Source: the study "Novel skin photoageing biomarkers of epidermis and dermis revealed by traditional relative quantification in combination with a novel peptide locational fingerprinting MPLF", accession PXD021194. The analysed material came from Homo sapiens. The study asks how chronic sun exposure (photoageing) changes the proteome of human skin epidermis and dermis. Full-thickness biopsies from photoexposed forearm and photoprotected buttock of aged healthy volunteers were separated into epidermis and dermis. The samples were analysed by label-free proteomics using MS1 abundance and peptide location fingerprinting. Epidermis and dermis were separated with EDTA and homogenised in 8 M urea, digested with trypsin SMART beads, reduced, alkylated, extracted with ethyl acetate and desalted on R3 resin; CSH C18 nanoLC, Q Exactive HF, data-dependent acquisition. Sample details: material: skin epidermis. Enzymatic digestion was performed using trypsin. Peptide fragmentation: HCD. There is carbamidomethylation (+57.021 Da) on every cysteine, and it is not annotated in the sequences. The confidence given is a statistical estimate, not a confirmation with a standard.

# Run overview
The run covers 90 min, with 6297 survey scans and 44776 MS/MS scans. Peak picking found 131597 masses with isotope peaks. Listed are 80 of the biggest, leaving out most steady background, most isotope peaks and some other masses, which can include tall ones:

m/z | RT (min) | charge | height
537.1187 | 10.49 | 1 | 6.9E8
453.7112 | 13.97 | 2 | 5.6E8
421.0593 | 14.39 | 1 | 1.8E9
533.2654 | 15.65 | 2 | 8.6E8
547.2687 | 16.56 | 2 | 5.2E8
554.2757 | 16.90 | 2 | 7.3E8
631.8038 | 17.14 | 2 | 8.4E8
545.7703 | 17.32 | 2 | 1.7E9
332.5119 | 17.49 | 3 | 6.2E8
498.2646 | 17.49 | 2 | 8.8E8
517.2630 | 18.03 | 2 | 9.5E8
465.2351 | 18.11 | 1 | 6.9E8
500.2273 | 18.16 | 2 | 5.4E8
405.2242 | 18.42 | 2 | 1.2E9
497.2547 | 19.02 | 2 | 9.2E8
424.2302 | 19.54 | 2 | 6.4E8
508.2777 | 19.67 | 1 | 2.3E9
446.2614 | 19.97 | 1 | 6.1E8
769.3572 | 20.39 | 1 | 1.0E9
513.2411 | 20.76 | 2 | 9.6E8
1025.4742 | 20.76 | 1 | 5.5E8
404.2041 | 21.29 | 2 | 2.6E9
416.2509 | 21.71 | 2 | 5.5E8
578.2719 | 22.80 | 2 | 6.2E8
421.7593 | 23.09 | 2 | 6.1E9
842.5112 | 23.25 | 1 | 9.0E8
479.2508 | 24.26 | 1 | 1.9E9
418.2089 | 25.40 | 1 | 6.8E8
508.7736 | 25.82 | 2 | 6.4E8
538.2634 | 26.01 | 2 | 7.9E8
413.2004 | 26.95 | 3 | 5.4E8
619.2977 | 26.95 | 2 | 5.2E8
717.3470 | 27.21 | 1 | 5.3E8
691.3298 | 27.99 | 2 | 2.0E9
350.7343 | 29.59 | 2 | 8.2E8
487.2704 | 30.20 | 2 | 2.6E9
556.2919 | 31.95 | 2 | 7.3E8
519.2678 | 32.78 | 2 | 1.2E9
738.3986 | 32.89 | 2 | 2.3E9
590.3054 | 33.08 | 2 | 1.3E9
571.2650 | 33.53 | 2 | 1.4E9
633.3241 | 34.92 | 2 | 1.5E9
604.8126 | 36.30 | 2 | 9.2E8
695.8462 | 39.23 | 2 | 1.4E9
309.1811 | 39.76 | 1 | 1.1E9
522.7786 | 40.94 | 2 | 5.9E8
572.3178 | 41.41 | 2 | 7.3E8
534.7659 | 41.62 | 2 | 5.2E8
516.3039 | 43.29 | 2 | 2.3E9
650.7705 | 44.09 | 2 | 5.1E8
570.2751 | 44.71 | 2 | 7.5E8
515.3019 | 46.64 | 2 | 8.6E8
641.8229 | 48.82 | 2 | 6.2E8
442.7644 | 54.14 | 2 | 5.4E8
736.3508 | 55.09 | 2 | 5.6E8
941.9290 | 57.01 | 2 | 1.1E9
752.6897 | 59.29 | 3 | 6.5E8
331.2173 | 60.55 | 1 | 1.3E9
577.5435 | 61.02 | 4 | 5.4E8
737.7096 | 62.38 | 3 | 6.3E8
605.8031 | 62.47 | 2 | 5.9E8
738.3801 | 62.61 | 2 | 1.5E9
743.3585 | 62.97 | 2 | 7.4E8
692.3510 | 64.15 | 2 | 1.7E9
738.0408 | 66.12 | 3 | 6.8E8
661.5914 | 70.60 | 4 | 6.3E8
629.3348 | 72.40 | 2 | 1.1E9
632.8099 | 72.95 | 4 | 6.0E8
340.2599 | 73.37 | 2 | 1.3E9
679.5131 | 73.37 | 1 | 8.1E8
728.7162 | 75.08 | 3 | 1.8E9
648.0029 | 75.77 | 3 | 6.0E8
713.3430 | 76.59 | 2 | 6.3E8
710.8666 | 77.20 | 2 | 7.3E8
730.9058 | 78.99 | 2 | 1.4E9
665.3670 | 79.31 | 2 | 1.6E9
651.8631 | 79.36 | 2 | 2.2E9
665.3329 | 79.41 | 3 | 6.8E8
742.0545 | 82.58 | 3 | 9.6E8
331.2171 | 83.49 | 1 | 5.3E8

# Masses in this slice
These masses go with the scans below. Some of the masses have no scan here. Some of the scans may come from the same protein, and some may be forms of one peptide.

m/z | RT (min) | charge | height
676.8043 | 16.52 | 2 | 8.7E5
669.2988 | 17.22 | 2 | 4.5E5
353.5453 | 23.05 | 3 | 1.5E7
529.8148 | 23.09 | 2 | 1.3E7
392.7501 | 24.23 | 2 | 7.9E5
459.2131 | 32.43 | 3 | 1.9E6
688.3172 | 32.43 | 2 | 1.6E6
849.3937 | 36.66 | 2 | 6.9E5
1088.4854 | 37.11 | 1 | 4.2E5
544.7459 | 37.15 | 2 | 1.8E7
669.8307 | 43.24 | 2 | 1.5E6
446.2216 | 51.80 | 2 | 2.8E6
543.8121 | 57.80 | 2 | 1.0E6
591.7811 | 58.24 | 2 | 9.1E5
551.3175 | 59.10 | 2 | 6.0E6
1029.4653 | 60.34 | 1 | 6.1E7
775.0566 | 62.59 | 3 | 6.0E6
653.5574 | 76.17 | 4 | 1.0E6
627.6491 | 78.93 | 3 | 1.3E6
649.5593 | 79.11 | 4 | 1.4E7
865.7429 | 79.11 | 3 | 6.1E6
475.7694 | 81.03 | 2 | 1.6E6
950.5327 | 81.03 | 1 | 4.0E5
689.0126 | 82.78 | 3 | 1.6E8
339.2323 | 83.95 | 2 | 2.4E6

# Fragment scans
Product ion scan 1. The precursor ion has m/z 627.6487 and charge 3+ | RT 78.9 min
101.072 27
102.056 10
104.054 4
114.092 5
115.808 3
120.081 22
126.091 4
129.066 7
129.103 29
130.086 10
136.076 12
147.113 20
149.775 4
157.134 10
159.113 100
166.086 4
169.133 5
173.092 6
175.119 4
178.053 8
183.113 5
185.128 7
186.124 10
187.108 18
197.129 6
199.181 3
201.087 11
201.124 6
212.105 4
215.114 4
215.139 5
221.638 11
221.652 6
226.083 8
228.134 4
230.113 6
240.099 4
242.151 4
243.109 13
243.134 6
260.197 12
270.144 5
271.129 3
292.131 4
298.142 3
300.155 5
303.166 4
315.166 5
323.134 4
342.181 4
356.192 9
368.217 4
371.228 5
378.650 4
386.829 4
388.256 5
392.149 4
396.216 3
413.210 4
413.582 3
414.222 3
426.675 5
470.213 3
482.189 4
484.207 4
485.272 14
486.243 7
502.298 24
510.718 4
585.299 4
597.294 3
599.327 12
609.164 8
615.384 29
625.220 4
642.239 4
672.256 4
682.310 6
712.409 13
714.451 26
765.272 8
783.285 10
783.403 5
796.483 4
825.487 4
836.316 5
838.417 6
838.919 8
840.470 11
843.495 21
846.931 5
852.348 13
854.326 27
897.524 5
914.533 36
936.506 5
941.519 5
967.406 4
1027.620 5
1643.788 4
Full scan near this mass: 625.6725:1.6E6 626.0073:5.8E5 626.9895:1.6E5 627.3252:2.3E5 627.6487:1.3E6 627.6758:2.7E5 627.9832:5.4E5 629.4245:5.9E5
Sequences that fit:
  SVQNDSQAIAEVLNQLK + an aluminium ion in place of three protons (+23.958 Da) (site open), high, 90%
Source protein: Desmoplakin (DSP, P15924)
Annotated peaks: y1 at 147.113 | y2 at 260.197 | y3 at 388.256 | y4 at 502.298 | y5 at 615.384 | y6 at 714.451 | y7 at 843.495 | y8 at 914.533 | y9 at 1027.620 | b2 at 187.108 | b3 at 315.166 | b7 at 783.285 | b8 at 854.326 | b9 at 967.406 | y1-H2O at 129.103 | y1-NH3 at 130.086 | y3-NH3 at 371.228 | y4-NH3 at 485.272 | y7-H2O at 825.487 | y15-H2O++ at 838.919 | b3-NH3 at 298.142 | b7-H2O at 765.272 | b8-H2O at 836.316 | a2 at 159.113 | internal AI-CO at 157.134 | internal AE-CO at 173.092 | internal AI at 185.128 | internal AE at 201.087 | internal QN-CO at 215.114 | internal VQ at 228.134 | internal QL at 242.151 | internal QN at 243.109 | internal AEV at 300.155 | internal LNQ at 356.192 | Imm-Q at 101.072 | Imm-E at 102.056

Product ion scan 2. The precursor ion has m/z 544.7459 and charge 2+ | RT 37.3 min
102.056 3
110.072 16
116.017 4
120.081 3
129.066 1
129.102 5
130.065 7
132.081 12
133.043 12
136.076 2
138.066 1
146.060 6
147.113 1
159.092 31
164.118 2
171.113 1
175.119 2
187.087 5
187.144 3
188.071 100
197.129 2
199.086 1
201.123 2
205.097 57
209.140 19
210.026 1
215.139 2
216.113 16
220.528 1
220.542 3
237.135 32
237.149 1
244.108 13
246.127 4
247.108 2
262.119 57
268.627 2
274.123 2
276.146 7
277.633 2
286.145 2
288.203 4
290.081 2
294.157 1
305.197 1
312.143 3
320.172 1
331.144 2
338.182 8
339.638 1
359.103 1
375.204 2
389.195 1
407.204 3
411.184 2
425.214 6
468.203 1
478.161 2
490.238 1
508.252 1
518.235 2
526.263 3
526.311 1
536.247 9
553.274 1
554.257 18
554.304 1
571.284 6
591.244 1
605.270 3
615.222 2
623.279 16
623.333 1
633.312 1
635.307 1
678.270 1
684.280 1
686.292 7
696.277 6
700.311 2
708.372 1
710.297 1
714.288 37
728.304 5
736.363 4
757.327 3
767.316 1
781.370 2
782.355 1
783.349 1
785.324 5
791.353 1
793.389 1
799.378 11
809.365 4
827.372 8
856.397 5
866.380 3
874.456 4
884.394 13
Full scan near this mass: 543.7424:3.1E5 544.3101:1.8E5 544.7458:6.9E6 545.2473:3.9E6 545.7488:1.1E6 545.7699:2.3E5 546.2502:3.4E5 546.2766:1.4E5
Sequences that fit:
  HVTSECLGW, very high, 99%
Source protein: Desmoplakin (DSP, P15924)
Annotated peaks: y1 at 205.097 | y2 at 262.119 | y3 at 375.204 | b2 at 237.135 | b3 at 338.182 | b4 at 425.214 | b5 at 554.257 | b5++ at 277.633 | b6 at 714.288 | b7 at 827.372 | b8 at 884.394 | y1-H2O at 187.087 | y2-H2O at 244.108 | b3-H2O at 320.172 | b4-H2O at 407.204 | b5-H2O at 536.247 | b5-H2O++ at 268.627 | b6-H2O at 696.277 | b7-H2O at 809.365 | b8-H2O at 866.380 | a2 at 209.140 | a5 at 526.263 | a6 at 686.292 | a7 at 799.378 | a8 at 856.397 | internal LG at 171.113 | internal VT at 201.123 | internal CL-CO at 246.127 | internal CL at 274.123 | internal EC at 290.081 | internal CLG at 331.144 | internal TSEC at 478.161 | Imm-E at 102.056 | Imm-H at 110.072 | Imm-C(cam) at 133.043 | Imm-W at 159.092

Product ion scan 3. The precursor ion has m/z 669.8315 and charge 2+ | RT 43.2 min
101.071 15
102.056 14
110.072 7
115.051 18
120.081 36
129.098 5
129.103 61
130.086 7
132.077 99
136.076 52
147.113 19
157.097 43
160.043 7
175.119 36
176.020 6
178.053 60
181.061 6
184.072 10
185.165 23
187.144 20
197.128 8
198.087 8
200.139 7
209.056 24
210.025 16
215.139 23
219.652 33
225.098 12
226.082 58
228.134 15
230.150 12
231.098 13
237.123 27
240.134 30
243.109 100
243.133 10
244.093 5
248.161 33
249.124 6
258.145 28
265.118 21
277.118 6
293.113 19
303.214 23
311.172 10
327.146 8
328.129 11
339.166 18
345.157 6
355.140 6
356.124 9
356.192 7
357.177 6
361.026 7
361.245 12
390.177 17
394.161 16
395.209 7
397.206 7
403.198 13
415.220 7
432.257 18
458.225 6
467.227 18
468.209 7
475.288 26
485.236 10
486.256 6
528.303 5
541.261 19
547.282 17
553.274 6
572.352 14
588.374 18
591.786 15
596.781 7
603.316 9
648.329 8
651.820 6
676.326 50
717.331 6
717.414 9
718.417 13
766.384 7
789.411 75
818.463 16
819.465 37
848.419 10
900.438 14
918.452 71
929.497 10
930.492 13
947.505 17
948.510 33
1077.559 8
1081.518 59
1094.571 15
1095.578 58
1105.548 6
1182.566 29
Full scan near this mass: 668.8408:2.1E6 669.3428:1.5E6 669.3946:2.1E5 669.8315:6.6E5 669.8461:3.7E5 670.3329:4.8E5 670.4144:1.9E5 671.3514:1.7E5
Sequences that fit:
  [Carbamyl]-LTYEIEDEKR, high, 85%
Source protein: Desmoplakin (DSP, P15924)
Annotated peaks: y1 at 175.119 | y2 at 303.214 | y3 at 432.257 | y4 at 547.282 | y5 at 676.326 | y6 at 789.411 | y6++ at 395.209 | y7 at 918.452 | y8 at 1081.518 | y8++ at 541.261 | y9 at 1182.566 | y9++ at 591.786 | b1 at 157.097 | b2 at 258.145 | y7-H2O at 900.438 | b2-H2O at 240.134 | b3-H2O at 403.198 | a1 at 129.103 | a2 at 230.150 | internal TYE at 394.161 | Imm-E at 102.056 | Imm-Y at 136.076

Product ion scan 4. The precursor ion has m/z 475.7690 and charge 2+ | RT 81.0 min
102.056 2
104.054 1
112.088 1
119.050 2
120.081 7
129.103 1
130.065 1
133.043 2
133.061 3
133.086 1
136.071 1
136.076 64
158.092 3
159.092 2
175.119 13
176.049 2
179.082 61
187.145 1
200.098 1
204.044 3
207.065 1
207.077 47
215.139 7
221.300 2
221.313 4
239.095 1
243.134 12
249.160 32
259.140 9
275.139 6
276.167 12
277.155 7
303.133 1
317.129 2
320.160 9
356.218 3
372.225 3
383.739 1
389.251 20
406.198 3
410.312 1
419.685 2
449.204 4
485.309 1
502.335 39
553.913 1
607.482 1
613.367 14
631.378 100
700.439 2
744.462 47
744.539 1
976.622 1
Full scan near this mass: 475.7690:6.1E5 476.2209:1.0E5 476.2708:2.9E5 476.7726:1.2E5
Sequences that fit:
  [Carbamyl]-YIELLTR, high, 90%
Source protein: Desmoplakin (DSP, P15924)
Annotated peaks: y1 at 175.119 | y2 at 276.167 | y3 at 389.251 | y4 at 502.335 | y5 at 631.378 | y6 at 744.462 | b1 at 207.077 | b2 at 320.160 | b3 at 449.204 | y1-NH3 at 158.092 | y2-NH3 at 259.140 | y3-NH3 at 372.225 | y4-NH3 at 485.309 | y5-H2O at 613.367 | a1 at 179.082 | internal LT-CO at 187.145 | internal LT at 215.139 | internal IE at 243.134 | internal IEL at 356.218 | Imm-E at 102.056 | Imm-R-NH3 at 112.088 | Imm-Y at 136.076

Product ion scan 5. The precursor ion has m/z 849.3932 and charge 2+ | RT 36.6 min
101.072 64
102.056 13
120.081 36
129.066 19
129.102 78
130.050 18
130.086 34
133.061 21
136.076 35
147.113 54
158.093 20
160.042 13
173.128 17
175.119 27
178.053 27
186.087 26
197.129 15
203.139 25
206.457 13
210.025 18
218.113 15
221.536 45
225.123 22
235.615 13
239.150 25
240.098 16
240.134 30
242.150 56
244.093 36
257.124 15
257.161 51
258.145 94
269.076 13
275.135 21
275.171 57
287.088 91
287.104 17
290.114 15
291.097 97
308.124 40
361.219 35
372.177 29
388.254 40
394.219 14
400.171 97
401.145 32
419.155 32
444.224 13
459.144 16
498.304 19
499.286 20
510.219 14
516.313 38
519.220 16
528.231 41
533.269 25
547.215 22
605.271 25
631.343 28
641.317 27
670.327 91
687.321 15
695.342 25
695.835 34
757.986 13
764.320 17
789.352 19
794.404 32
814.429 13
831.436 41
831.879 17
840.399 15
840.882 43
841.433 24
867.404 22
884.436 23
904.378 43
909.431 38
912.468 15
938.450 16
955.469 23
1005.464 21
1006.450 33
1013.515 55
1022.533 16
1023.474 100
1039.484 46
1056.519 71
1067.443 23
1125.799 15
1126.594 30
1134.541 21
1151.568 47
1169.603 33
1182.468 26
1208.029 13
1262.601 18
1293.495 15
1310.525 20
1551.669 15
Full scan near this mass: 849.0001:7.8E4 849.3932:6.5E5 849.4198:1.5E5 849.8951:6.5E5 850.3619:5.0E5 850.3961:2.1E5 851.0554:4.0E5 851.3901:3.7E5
Sequences that fit:
  [Formyl]-FDQQKNDYDQLQK, moderate, 70%
Source protein: Desmoplakin (DSP, P15924), if the peptide is right
Annotated peaks: y1 at 147.113 | y2 at 275.171 | y3 at 388.254 | y4 at 516.313 | y5 at 631.343 | y6 at 794.404 | y7 at 909.431 | y8 at 1023.474 | y9 at 1151.568 | b2 at 291.097 | b3 at 419.155 | b4 at 547.215 | b6 at 789.352 | b7 at 904.378 | b8 at 1067.443 | b9 at 1182.468 | b10 at 1310.525 | b12 at 1551.669 | y1-H2O at 129.102 | y1-NH3 at 130.086 | y2-H2O at 257.161 | y2-NH3 at 258.145 | y4-H2O at 498.304 | y4-NH3 at 499.286 | y8-H2O at 1005.464 | y8-NH3 at 1006.450 | y9-NH3 at 1134.541 | y10-NH3 at 1262.601 | y11-H2O++ at 695.342 | y11-NH3++ at 695.835 | b3-H2O at 401.145 | b10-NH3 at 1293.495 | a4 at 519.220 | precursor-NH3++ at 840.882 | Imm-Q at 101.072 | Imm-F at 120.081 | Imm-Y at 136.076

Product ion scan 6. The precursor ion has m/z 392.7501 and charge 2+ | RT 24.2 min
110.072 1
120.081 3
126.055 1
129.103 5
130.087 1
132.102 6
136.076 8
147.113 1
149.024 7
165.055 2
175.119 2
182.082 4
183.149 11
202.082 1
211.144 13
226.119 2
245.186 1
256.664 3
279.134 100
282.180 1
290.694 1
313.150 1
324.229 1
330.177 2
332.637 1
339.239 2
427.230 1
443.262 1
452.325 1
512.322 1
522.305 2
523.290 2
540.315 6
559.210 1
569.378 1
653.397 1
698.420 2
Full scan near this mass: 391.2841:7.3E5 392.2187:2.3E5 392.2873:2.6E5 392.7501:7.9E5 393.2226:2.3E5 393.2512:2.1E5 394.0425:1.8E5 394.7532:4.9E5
Sequences that fit:
  SNKPIIL, high, 85%
Source protein: Desmoplakin (DSP, P15924) (or a close relative)
Annotated peaks: y1 at 132.102 | y2 at 245.186 | b2 at 202.082 | b3 at 330.177 | b4 at 427.230 | b5 at 540.315 | b6 at 653.397 | b3-NH3 at 313.150 | b5-H2O at 522.305 | b5-NH3 at 523.290 | a5 at 512.322

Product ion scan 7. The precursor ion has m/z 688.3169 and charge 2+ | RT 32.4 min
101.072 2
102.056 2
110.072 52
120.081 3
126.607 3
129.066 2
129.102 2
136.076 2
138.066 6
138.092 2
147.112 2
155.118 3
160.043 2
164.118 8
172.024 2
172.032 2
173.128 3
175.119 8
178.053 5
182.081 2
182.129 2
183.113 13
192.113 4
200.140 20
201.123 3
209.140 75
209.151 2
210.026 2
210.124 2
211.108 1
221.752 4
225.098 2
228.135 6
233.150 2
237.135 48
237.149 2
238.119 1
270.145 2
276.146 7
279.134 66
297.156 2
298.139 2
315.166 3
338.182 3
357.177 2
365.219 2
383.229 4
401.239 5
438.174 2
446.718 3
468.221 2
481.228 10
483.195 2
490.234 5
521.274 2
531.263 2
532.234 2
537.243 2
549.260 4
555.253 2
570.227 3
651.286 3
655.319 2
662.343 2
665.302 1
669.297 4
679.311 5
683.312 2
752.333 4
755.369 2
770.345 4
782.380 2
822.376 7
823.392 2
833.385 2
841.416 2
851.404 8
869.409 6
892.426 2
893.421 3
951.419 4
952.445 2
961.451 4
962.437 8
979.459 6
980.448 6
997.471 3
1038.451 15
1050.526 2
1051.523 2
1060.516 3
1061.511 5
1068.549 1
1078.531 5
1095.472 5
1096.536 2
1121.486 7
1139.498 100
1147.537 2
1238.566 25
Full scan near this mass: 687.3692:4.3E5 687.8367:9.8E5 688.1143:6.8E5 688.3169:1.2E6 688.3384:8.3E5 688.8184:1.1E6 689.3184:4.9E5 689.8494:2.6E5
Relative to scan 2, the neutral mass is about 287.14 Da heavier. Shared peaks include that scan's b2 and b3. Moved by the same mass: that scan's y2 to 549.260 (y4 here), y3 to 662.343 (y5 here).
Sequences that fit:
  HVTSECLGWMR, very high, 99%
Source protein: Desmoplakin (DSP, P15924)
Annotated peaks: y1 at 175.119 | y4 at 549.260 | y5 at 662.343 | y6 at 822.376 | y7 at 951.419 | y8 at 1038.451 | y9 at 1139.498 | y10 at 1238.566 | b2 at 237.135 | b3 at 338.182 | y4-NH3 at 532.234 | y9-H2O at 1121.486 | a2 at 209.140 | precursor-H2O++ at 679.311 | internal VT-CO at 173.128 | internal VT-H2O at 183.113 | internal VT at 201.123 | Imm-E at 102.056 | Imm-H at 110.072

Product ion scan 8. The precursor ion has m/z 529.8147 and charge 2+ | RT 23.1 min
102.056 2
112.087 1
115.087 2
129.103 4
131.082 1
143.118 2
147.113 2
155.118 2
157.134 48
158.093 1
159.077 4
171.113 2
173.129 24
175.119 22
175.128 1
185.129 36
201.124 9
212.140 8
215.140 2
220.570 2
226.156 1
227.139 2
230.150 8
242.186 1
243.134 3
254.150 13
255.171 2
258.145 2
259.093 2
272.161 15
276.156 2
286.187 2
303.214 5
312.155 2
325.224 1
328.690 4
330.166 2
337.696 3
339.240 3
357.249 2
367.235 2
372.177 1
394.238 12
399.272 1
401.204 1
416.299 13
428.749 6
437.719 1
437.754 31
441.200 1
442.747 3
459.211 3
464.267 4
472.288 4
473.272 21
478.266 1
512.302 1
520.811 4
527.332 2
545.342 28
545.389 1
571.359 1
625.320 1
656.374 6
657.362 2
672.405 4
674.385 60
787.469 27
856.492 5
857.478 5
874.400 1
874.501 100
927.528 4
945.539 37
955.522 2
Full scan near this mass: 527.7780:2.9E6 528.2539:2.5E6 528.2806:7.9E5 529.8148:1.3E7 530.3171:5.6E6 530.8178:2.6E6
Sequences that fit:
  LASLEELKR, very high, 99%
Source protein: Desmoplakin (DSP, P15924)
Annotated peaks: y1 at 175.119 | y2 at 303.214 | y3 at 416.299 | y4 at 545.342 | y5 at 674.385 | y5++ at 337.696 | y6 at 787.469 | y6++ at 394.238 | y7 at 874.501 | y7++ at 437.754 | y8 at 945.539 | y8++ at 473.272 | b2 at 185.129 | b3 at 272.161 | y1-NH3 at 158.093 | y2-NH3 at 286.187 | y3-NH3 at 399.272 | y4-H2O at 527.332 | y5-H2O at 656.374 | y5-NH3 at 657.362 | y5-H2O++ at 328.690 | y7-H2O at 856.492 | y7-NH3 at 857.478 | y7-H2O++ at 428.749 | y8-H2O at 927.528 | y8-H2O++ at 464.267 | b3-H2O at 254.150 | b4-H2O at 367.235 | b6-H2O at 625.320 | a2 at 157.134 | precursor-H2O++ at 520.811 | internal AS-CO at 131.082 | internal AS at 159.077 | internal SL-CO at 173.129 | internal SL at 201.124 | internal LE-CO at 215.140 | internal LK at 242.186 | internal LE at 243.134 | internal EE at 259.093 | internal SLE-H2O at 312.155 | internal SLE at 330.166 | internal LEE at 372.177 | internal ASLE at 401.204 | internal SLEE at 459.211 | Imm-E at 102.056 | Imm-R-NH3 at 112.087

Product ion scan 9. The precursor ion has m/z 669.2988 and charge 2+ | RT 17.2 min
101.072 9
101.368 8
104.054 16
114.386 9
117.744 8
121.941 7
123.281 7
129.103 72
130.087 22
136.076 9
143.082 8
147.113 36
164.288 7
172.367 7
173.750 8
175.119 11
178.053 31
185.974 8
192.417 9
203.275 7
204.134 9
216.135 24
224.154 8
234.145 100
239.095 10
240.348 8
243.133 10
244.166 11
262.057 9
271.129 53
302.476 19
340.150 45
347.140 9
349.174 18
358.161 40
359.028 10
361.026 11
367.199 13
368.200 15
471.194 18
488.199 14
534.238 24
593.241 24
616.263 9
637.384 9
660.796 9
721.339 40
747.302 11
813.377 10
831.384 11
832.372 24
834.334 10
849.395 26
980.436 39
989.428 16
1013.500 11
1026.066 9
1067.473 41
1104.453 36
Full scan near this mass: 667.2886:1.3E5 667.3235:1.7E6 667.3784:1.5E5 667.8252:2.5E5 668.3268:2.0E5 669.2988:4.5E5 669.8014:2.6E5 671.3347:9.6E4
Sequences that fit:
  [Formyl]-EISMQKEDDSK, high, 90%
Source protein: Desmoplakin (DSP, P15924)
Annotated peaks: y1 at 147.113 | y2 at 234.145 | y3 at 349.174 | y5 at 593.241 | y6 at 721.339 | y7 at 849.395 | y8 at 980.436 | y9 at 1067.473 | y9++ at 534.238 | b2 at 271.129 | b3 at 358.161 | b8 at 989.428 | b9 at 1104.453 | y1-H2O at 129.103 | y1-NH3 at 130.087 | y2-H2O at 216.135 | y7-H2O at 831.384 | y7-NH3 at 832.372 | b3-H2O at 340.150 | b4-H2O at 471.194 | a2 at 243.133 | internal SMQ at 347.140 | internal KEDD at 488.199 | Imm-Q at 101.072 | Imm-M at 104.054

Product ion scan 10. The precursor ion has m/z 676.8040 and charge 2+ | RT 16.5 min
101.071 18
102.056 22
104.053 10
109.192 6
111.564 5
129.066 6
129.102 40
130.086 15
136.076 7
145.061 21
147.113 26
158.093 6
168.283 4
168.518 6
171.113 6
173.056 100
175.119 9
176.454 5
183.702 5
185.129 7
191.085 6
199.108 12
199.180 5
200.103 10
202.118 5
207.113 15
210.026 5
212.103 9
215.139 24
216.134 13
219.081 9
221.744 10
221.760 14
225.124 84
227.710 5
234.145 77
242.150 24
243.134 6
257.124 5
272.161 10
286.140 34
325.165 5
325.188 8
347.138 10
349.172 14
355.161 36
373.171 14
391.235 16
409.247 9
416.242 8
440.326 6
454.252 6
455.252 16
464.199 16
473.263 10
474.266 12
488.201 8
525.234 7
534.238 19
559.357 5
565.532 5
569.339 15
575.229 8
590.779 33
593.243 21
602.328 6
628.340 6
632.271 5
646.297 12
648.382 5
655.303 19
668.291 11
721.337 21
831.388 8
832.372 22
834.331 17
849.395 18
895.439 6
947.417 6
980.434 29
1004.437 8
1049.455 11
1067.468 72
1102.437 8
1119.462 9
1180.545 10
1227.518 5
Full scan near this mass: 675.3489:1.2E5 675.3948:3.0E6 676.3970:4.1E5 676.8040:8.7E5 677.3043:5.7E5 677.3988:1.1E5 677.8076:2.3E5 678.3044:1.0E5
Compared with scan 9, the neutral mass is about 15.01 Da heavier. Shared peaks include that scan's y2, y3, y5, y6, y7, y8, y9 and y9++. Moved by the same mass: that scan's b2 to 286.140, b3 to 373.171, b8 to 1004.437, b9 to 1119.462.
Sequences that fit:
  [Carbamyl]-EISMQKEDDSK, high, 90%
Source protein: Desmoplakin (DSP, P15924)
Annotated peaks: y1 at 147.113 | y2 at 234.145 | y3 at 349.172 | y4 at 464.199 | y5 at 593.243 | y6 at 721.337 | y7 at 849.395 | y8 at 980.434 | y9 at 1067.468 | y9++ at 534.238 | y10 at 1180.545 | y10++ at 590.779 | b1 at 173.056 | b2 at 286.140 | b3 at 373.171 | b5 at 632.271 | b8 at 1004.437 | b9 at 1119.462 | y1-H2O at 129.102 | y1-NH3 at 130.086 | y2-H2O at 216.134 | y5-H2O at 575.229 | y7-H2O at 831.388 | y7-NH3 at 832.372 | y9-H2O at 1049.455 | y9-H2O++ at 525.234 | b3-H2O at 355.161 | b9-NH3 at 1102.437 | a1 at 145.061 | precursor-NH3++ at 668.291 | internal SM-CO at 191.085 | internal SM at 219.081 | internal SMQ at 347.138 | internal KEDD at 488.201 | Imm-Q at 101.071 | Imm-E at 102.056 | Imm-M at 104.053

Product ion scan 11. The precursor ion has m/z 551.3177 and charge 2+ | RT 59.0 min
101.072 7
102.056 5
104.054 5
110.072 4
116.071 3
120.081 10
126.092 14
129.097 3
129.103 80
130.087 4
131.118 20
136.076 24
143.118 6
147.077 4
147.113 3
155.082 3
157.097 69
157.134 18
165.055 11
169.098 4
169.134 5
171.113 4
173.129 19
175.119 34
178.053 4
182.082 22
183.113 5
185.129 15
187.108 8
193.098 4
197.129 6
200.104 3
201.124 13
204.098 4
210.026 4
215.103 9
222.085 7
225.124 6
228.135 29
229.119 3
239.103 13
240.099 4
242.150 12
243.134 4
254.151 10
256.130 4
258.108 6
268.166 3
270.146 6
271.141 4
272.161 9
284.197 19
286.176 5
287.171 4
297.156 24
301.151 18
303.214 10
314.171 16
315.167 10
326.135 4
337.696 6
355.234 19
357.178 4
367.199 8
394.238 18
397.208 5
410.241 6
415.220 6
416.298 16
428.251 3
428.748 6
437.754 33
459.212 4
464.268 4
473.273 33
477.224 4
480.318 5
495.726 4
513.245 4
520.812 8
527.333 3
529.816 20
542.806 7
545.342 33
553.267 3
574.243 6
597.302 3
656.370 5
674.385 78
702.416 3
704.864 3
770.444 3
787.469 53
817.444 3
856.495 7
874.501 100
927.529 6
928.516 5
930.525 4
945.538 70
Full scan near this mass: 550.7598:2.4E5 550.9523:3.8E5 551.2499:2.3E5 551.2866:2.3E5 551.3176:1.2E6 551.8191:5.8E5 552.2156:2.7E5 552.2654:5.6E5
Relative to scan 8, this peptide measures about 43.01 Da heavier. Shared peaks include scan 8's y5, y5++, y6, y6++, y7, y7++, y8 and y8++. Moved by the same mass: that scan's b2 to 228.135, b3 to 315.167.
Sequences that fit:
  [Carbamyl]-LASLEELKR, high, 85%
Source protein: Desmoplakin (DSP, P15924)
Annotated peaks: y1 at 175.119 | y2 at 303.214 | y3 at 416.298 | y4 at 545.342 | y5 at 674.385 | y5++ at 337.696 | y6 at 787.469 | y6++ at 394.238 | y7 at 874.501 | y7++ at 437.754 | y8 at 945.538 | y8++ at 473.273 | b1 at 157.097 | b2 at 228.135 | b3 at 315.167 | b4 at 428.251 | y4-H2O at 527.333 | y5-H2O at 656.370 | y6-NH3 at 770.444 | y7-H2O at 856.495 | y7-H2O++ at 428.748 | y8-NH3 at 928.516 | b3-H2O at 297.156 | b4-H2O at 410.241 | a1 at 129.103 | a3 at 287.171 | precursor-NH3++ at 542.806 | internal SL-CO at 173.129 | internal SL-H2O at 183.113 | internal SL at 201.124 | internal LE-H2O at 225.124 | internal LE at 243.134 | internal ASL-H2O at 254.151 | internal ASL at 272.161 | internal SLEE at 459.212 | Imm-E at 102.056

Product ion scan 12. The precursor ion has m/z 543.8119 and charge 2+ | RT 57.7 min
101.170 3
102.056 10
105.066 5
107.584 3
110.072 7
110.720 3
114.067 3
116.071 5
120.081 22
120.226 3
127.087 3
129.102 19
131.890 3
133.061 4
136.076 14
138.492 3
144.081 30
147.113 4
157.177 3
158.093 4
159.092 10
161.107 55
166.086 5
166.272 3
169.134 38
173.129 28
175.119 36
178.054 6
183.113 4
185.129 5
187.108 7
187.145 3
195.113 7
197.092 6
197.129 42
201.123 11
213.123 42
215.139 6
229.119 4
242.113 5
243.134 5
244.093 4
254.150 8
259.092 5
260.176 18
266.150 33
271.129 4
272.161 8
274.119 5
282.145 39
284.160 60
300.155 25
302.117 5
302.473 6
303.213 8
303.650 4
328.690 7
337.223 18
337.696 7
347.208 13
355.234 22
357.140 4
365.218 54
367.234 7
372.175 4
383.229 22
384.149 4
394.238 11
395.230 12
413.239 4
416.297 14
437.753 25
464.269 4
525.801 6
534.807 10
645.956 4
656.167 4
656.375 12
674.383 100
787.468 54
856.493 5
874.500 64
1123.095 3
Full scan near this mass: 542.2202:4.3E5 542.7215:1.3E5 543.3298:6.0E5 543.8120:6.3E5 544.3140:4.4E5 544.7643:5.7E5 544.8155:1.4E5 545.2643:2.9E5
Compared with scan 8, the neutral mass is about 27.99 Da heavier. Shared peaks include that scan's y2, y3, y5, y5++, y6, y6++, y7 and y7++. Shifted by that mass: scan 8's b2 to 213.123, b3 to 300.155.
Sequences that fit:
  [Formyl]-LASLEELKR, high, 85%
Source protein: Desmoplakin (DSP, P15924)
Annotated peaks: y1 at 175.119 | y2 at 303.213 | y3 at 416.297 | y5 at 674.383 | y5++ at 337.696 | y6 at 787.468 | y6++ at 394.238 | y7 at 874.500 | y7++ at 437.753 | b2 at 213.123 | b3 at 300.155 | b4 at 413.239 | y1-NH3 at 158.093 | y5-H2O at 656.375 | y5-H2O++ at 328.690 | y7-H2O at 856.493 | y8-H2O++ at 464.269 | b2-H2O at 195.113 | b3-H2O at 282.145 | b4-H2O at 395.230 | a2 at 185.129 | a3 at 272.161 | precursor-H2O++ at 534.807 | internal SL-CO at 173.129 | internal SL-H2O at 183.113 | internal SL at 201.123 | internal LE-CO at 215.139 | internal LE at 243.134 | internal EE at 259.092 | internal LEE at 372.175 | Imm-E at 102.056

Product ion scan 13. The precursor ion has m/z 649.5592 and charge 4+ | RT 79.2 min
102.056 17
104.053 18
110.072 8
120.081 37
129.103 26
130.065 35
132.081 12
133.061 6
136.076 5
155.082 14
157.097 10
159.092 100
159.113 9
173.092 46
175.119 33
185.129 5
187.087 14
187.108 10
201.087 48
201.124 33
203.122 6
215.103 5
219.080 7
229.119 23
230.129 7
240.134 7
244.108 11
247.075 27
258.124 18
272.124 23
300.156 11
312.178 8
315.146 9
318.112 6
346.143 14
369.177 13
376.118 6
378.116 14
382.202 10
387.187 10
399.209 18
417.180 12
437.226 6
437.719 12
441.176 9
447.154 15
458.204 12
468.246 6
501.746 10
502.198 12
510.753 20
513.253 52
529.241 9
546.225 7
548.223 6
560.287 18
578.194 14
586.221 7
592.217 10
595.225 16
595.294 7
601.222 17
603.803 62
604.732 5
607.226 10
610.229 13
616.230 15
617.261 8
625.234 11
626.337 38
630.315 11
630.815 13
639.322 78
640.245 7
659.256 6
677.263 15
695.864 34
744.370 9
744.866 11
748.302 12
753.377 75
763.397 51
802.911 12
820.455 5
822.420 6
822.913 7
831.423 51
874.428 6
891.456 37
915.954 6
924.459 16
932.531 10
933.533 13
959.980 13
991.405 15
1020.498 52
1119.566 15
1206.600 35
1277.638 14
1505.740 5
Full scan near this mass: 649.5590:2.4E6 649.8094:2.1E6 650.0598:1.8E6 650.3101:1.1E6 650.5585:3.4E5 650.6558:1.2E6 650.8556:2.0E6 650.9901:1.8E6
Sequences that fit:
  AEMDMVAWGVDLASVEQHINSHR, very high, 99%
Source protein: Desmoplakin (DSP, P15924)
Annotated peaks: y1 at 175.119 | y2 at 312.178 | y3 at 399.209 | y4 at 513.253 | y5 at 626.337 | y6 at 763.397 | y6++ at 382.202 | y7 at 891.456 | y8 at 1020.498 | y8++ at 510.753 | y9 at 1119.566 | y9++ at 560.287 | y10 at 1206.600 | y10++ at 603.803 | y11 at 1277.638 | y11++ at 639.322 | y12++ at 695.864 | y13 at 1505.740 | y13++ at 753.377 | y14++ at 802.911 | y15++ at 831.423 | y16++ at 924.459 | y17++ at 959.980 | b2 at 201.087 | b4 at 447.154 | b5 at 578.194 | b6 at 677.263 | b7 at 748.302 | b9 at 991.405 | y7-NH3 at 874.428 | y7-H2O++ at 437.226 | y7-NH3++ at 437.719 | y8-H2O++ at 501.746 | y10-NH3++ at 595.294 | y11-H2O++ at 630.315 | y11-NH3++ at 630.815 | y13-H2O++ at 744.370 | y13-NH3++ at 744.866 | y15-H2O++ at 822.420 | y15-NH3++ at 822.913 | y16-NH3++ at 915.954 | b6-H2O at 659.256 | a2 at 173.092 | internal GV-CO at 129.103 | internal GV at 157.097 | internal SV-CO at 159.113 | internal LA at 185.129 | internal SV at 187.108 | internal DL-CO at 201.124 | internal VD at 215.103 | internal MD-CO at 219.080 | internal DL at 229.119 | internal AW-CO at 230.129 | internal WG at 244.108 | internal MD at 247.075 | internal AW at 258.124 | internal GVD at 272.124 | internal DLA at 300.156 | internal AWG at 315.146 | internal DMV at 346.143 | internal EMD at 376.118 | internal MDM at 378.116 | internal DLAS at 387.187 | internal DMVA at 417.180 | internal WGVD at 458.204 | Imm-E at 102.056 | Imm-M at 104.053 | Imm-H at 110.072 | Imm-W at 159.092

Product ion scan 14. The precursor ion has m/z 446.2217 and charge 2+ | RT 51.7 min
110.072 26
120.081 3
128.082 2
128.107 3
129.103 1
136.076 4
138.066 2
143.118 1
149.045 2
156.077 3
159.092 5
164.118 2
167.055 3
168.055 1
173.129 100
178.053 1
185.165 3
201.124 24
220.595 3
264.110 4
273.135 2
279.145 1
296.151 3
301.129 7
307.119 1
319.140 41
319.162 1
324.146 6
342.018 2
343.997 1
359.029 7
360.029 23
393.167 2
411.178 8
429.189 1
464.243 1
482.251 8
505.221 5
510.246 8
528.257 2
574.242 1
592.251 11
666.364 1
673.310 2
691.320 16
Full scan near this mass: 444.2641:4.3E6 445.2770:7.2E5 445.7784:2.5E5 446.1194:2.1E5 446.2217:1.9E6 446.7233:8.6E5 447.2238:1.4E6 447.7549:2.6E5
Sequences that fit:
  SLVSWHY, high, 95%
Source protein: Desmoplakin (DSP, P15924)
Annotated peaks: y2 at 319.140 | y3 at 505.221 | y4 at 592.251 | y5 at 691.320 | b2 at 201.124 | y2-H2O at 301.129 | y4-H2O at 574.242 | y5-H2O at 673.310 | a2 at 173.129 | internal WH-CO at 296.151 | internal WH at 324.146 | internal SWH-H2O at 393.167 | internal SWH at 411.178 | internal VSWH at 510.246 | Imm-H at 110.072 | Imm-Y at 136.076 | Imm-W at 159.092

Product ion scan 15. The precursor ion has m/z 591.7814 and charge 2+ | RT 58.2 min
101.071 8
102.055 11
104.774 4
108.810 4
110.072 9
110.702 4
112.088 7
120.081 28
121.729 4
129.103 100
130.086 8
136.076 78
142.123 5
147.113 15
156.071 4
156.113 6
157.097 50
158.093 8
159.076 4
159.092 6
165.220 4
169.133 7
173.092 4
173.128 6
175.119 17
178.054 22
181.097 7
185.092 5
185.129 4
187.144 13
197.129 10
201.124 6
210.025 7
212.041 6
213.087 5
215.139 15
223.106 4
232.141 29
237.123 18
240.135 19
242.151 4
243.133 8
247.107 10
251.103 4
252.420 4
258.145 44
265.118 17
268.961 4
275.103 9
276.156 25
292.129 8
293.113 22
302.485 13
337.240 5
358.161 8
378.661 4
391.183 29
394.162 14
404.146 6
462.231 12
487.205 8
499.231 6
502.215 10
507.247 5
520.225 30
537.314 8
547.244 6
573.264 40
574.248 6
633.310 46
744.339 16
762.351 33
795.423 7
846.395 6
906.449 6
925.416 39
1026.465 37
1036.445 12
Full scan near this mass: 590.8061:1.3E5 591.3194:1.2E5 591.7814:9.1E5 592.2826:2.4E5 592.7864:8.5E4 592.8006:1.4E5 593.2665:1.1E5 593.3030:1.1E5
Relative to scan 3, the neutral mass is about 156.10 Da lighter. The peaks in common include that scan's b1 and b2. Shifted by that mass: scan 3's y2 to 147.113 (y1 here), y3 to 276.156 (y2 here), y4 to 391.183 (y3 here), y5 to 520.225 (y4 here), y6 to 633.310 (y5 here).
Sequences that fit:
  [Carbamyl]-LTYEIEDEK, high, 85%
Source protein: Desmoplakin (DSP, P15924)
Annotated peaks: y1 at 147.113 | y2 at 276.156 | y3 at 391.183 | y4 at 520.225 | y5 at 633.310 | y6 at 762.351 | y7 at 925.416 | y8 at 1026.465 | b1 at 157.097 | b2 at 258.145 | b8 at 1036.445 | y1-NH3 at 130.086 | y4-H2O at 502.215 | y6-H2O at 744.339 | b2-H2O at 240.135 | a1 at 129.103 | internal EI-CO at 215.139 | internal TY-CO at 237.123 | internal EI at 243.133 | internal TY-H2O at 247.107 | internal TY at 265.118 | internal YE-H2O at 275.103 | internal YE at 293.113 | internal IED at 358.161 | internal TYE at 394.162 | internal EIED at 487.205 | internal TYEI at 507.247 | Imm-E at 102.055 | Imm-Y at 136.076

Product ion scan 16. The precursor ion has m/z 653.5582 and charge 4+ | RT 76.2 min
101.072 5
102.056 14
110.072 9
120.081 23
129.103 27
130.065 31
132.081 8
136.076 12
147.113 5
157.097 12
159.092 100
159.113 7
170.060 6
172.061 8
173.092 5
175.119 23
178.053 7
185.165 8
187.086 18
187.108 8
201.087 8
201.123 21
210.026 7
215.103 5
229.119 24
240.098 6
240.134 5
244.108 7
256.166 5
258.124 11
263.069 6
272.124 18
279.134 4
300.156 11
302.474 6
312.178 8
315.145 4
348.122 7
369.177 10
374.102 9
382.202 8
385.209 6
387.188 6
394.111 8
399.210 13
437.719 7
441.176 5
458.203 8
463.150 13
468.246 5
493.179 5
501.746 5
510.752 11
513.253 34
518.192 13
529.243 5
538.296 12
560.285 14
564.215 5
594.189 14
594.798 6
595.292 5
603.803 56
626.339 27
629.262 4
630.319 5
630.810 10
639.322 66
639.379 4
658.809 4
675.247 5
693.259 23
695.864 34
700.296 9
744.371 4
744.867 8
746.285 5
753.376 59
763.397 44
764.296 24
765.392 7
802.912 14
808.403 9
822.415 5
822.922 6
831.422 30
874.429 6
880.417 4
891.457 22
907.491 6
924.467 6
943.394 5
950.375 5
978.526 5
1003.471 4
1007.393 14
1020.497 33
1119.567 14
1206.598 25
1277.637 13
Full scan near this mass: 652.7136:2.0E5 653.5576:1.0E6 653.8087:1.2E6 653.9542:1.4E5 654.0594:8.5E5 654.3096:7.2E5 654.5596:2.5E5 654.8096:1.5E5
Against scan 13, this peptide measures about 16.00 Da heavier. The peaks in common include that scan's y10++, y11, y11++, y12++, y13++, y14++, y15++ and y16++. Moved by the same mass: scan 13's b4 to 463.150, b5 to 594.189, b6 to 693.259, b7 to 764.296, b9 to 1007.393.
Sequences that fit:
  AEM[Oxidation]DMVAWGVDLASVEQHINSHR, very high, 98%
Source protein: Desmoplakin (DSP, P15924)
Annotated peaks: y1 at 175.119 | y2 at 312.178 | y3 at 399.210 | y4 at 513.253 | y5 at 626.339 | y6 at 763.397 | y6++ at 382.202 | y7 at 891.457 | y8 at 1020.497 | y8++ at 510.752 | y9 at 1119.567 | y9++ at 560.285 | y10 at 1206.598 | y10++ at 603.803 | y11 at 1277.637 | y11++ at 639.322 | y12++ at 695.864 | y13++ at 753.376 | y14++ at 802.912 | y15++ at 831.422 | y16++ at 924.467 | b2 at 201.087 | b3 at 348.122 | b4 at 463.150 | b5 at 594.189 | b6 at 693.259 | b7 at 764.296 | b8 at 950.375 | b9 at 1007.393 | y7-NH3 at 874.429 | y7-NH3++ at 437.719 | y8-NH3 at 1003.471 | y8-H2O++ at 501.746 | y10-H2O++ at 594.798 | y10-NH3++ at 595.292 | y11-H2O++ at 630.319 | y11-NH3++ at 630.810 | y13-H2O++ at 744.371 | y13-NH3++ at 744.867 | y15-H2O++ at 822.415 | b6-CH4SO at 629.262 | b6-H2O at 675.247 | b7-CH4SO at 700.296 | b7-H2O at 746.285 | b9-CH4SO at 943.394 | a2 at 173.092 | internal GV-CO at 129.103 | internal GV at 157.097 | internal SV-CO at 159.113 | internal SV at 187.108 | internal DL-CO at 201.123 | internal VD at 215.103 | internal DL at 229.119 | internal WG at 244.108 | internal AW at 258.124 | internal M[Oxidation]D at 263.069 | internal GVD at 272.124 | internal DLA at 300.156 | internal AWG at 315.145 | internal GVDL at 385.209 | internal DLAS at 387.188 | internal M[Oxidation]DM at 394.111 | internal WGVD at 458.203 | internal M[Oxidation]DMV at 493.179 | Imm-Q at 101.072 | Imm-E at 102.056 | Imm-H at 110.072 | Imm-W at 159.092 | y15-H2O++ iso1 at 822.922

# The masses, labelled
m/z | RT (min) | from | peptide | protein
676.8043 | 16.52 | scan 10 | [Carbamyl]-EISMQKEDDSK | DSP
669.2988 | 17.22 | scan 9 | [Formyl]-EISMQKEDDSK | DSP
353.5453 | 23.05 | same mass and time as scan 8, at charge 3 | LASLEELKR | DSP
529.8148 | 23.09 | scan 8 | LASLEELKR | DSP
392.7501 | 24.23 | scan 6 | SNKPIIL | DSP (or a close relative)
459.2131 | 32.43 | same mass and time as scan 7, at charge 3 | HVTSECLGWMR | DSP
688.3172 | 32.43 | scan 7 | HVTSECLGWMR | DSP
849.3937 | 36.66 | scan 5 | [Formyl]-FDQQKNDYDQLQK (uncertain) | DSP, if the peptide is right
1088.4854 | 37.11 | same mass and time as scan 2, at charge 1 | HVTSECLGW | DSP
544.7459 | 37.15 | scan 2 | HVTSECLGW | DSP
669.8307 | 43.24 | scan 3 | [Carbamyl]-LTYEIEDEKR | DSP
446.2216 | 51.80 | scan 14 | SLVSWHY | DSP
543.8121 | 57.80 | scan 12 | [Formyl]-LASLEELKR | DSP
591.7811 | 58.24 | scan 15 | [Carbamyl]-LTYEIEDEK | DSP
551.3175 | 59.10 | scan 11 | [Carbamyl]-LASLEELKR | DSP
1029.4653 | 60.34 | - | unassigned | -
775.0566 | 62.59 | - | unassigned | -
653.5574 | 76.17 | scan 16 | AEM[Oxidation]DMVAWGVDLASVEQHINSHR | DSP
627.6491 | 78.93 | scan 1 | SVQNDSQAIAEVLNQLK plus an aluminium ion in place of three protons (+23.958 Da), site not determined | DSP
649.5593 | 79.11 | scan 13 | AEMDMVAWGVDLASVEQHINSHR | DSP
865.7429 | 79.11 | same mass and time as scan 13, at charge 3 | AEMDMVAWGVDLASVEQHINSHR | DSP
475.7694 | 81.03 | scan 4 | [Carbamyl]-YIELLTR | DSP
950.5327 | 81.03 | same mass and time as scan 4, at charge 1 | [Carbamyl]-YIELLTR | DSP
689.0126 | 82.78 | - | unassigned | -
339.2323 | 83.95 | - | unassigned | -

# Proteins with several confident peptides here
- Scans 1, 2, 3, 4, 6, 7, 8, 9, 10, 11, 12, 13, 14, 15 and 16: 11 peptides of Desmoplakin (DSP, P15924). These scans cover residues 186-196, 200-222, 457-463, 546-552, 711-727, 1003-1009, 1076-1084, 1114-1123 and 1223-1233 of its 2871 residues. 1 of the peptides could also come from a close relative. Scan 5 may belong here too.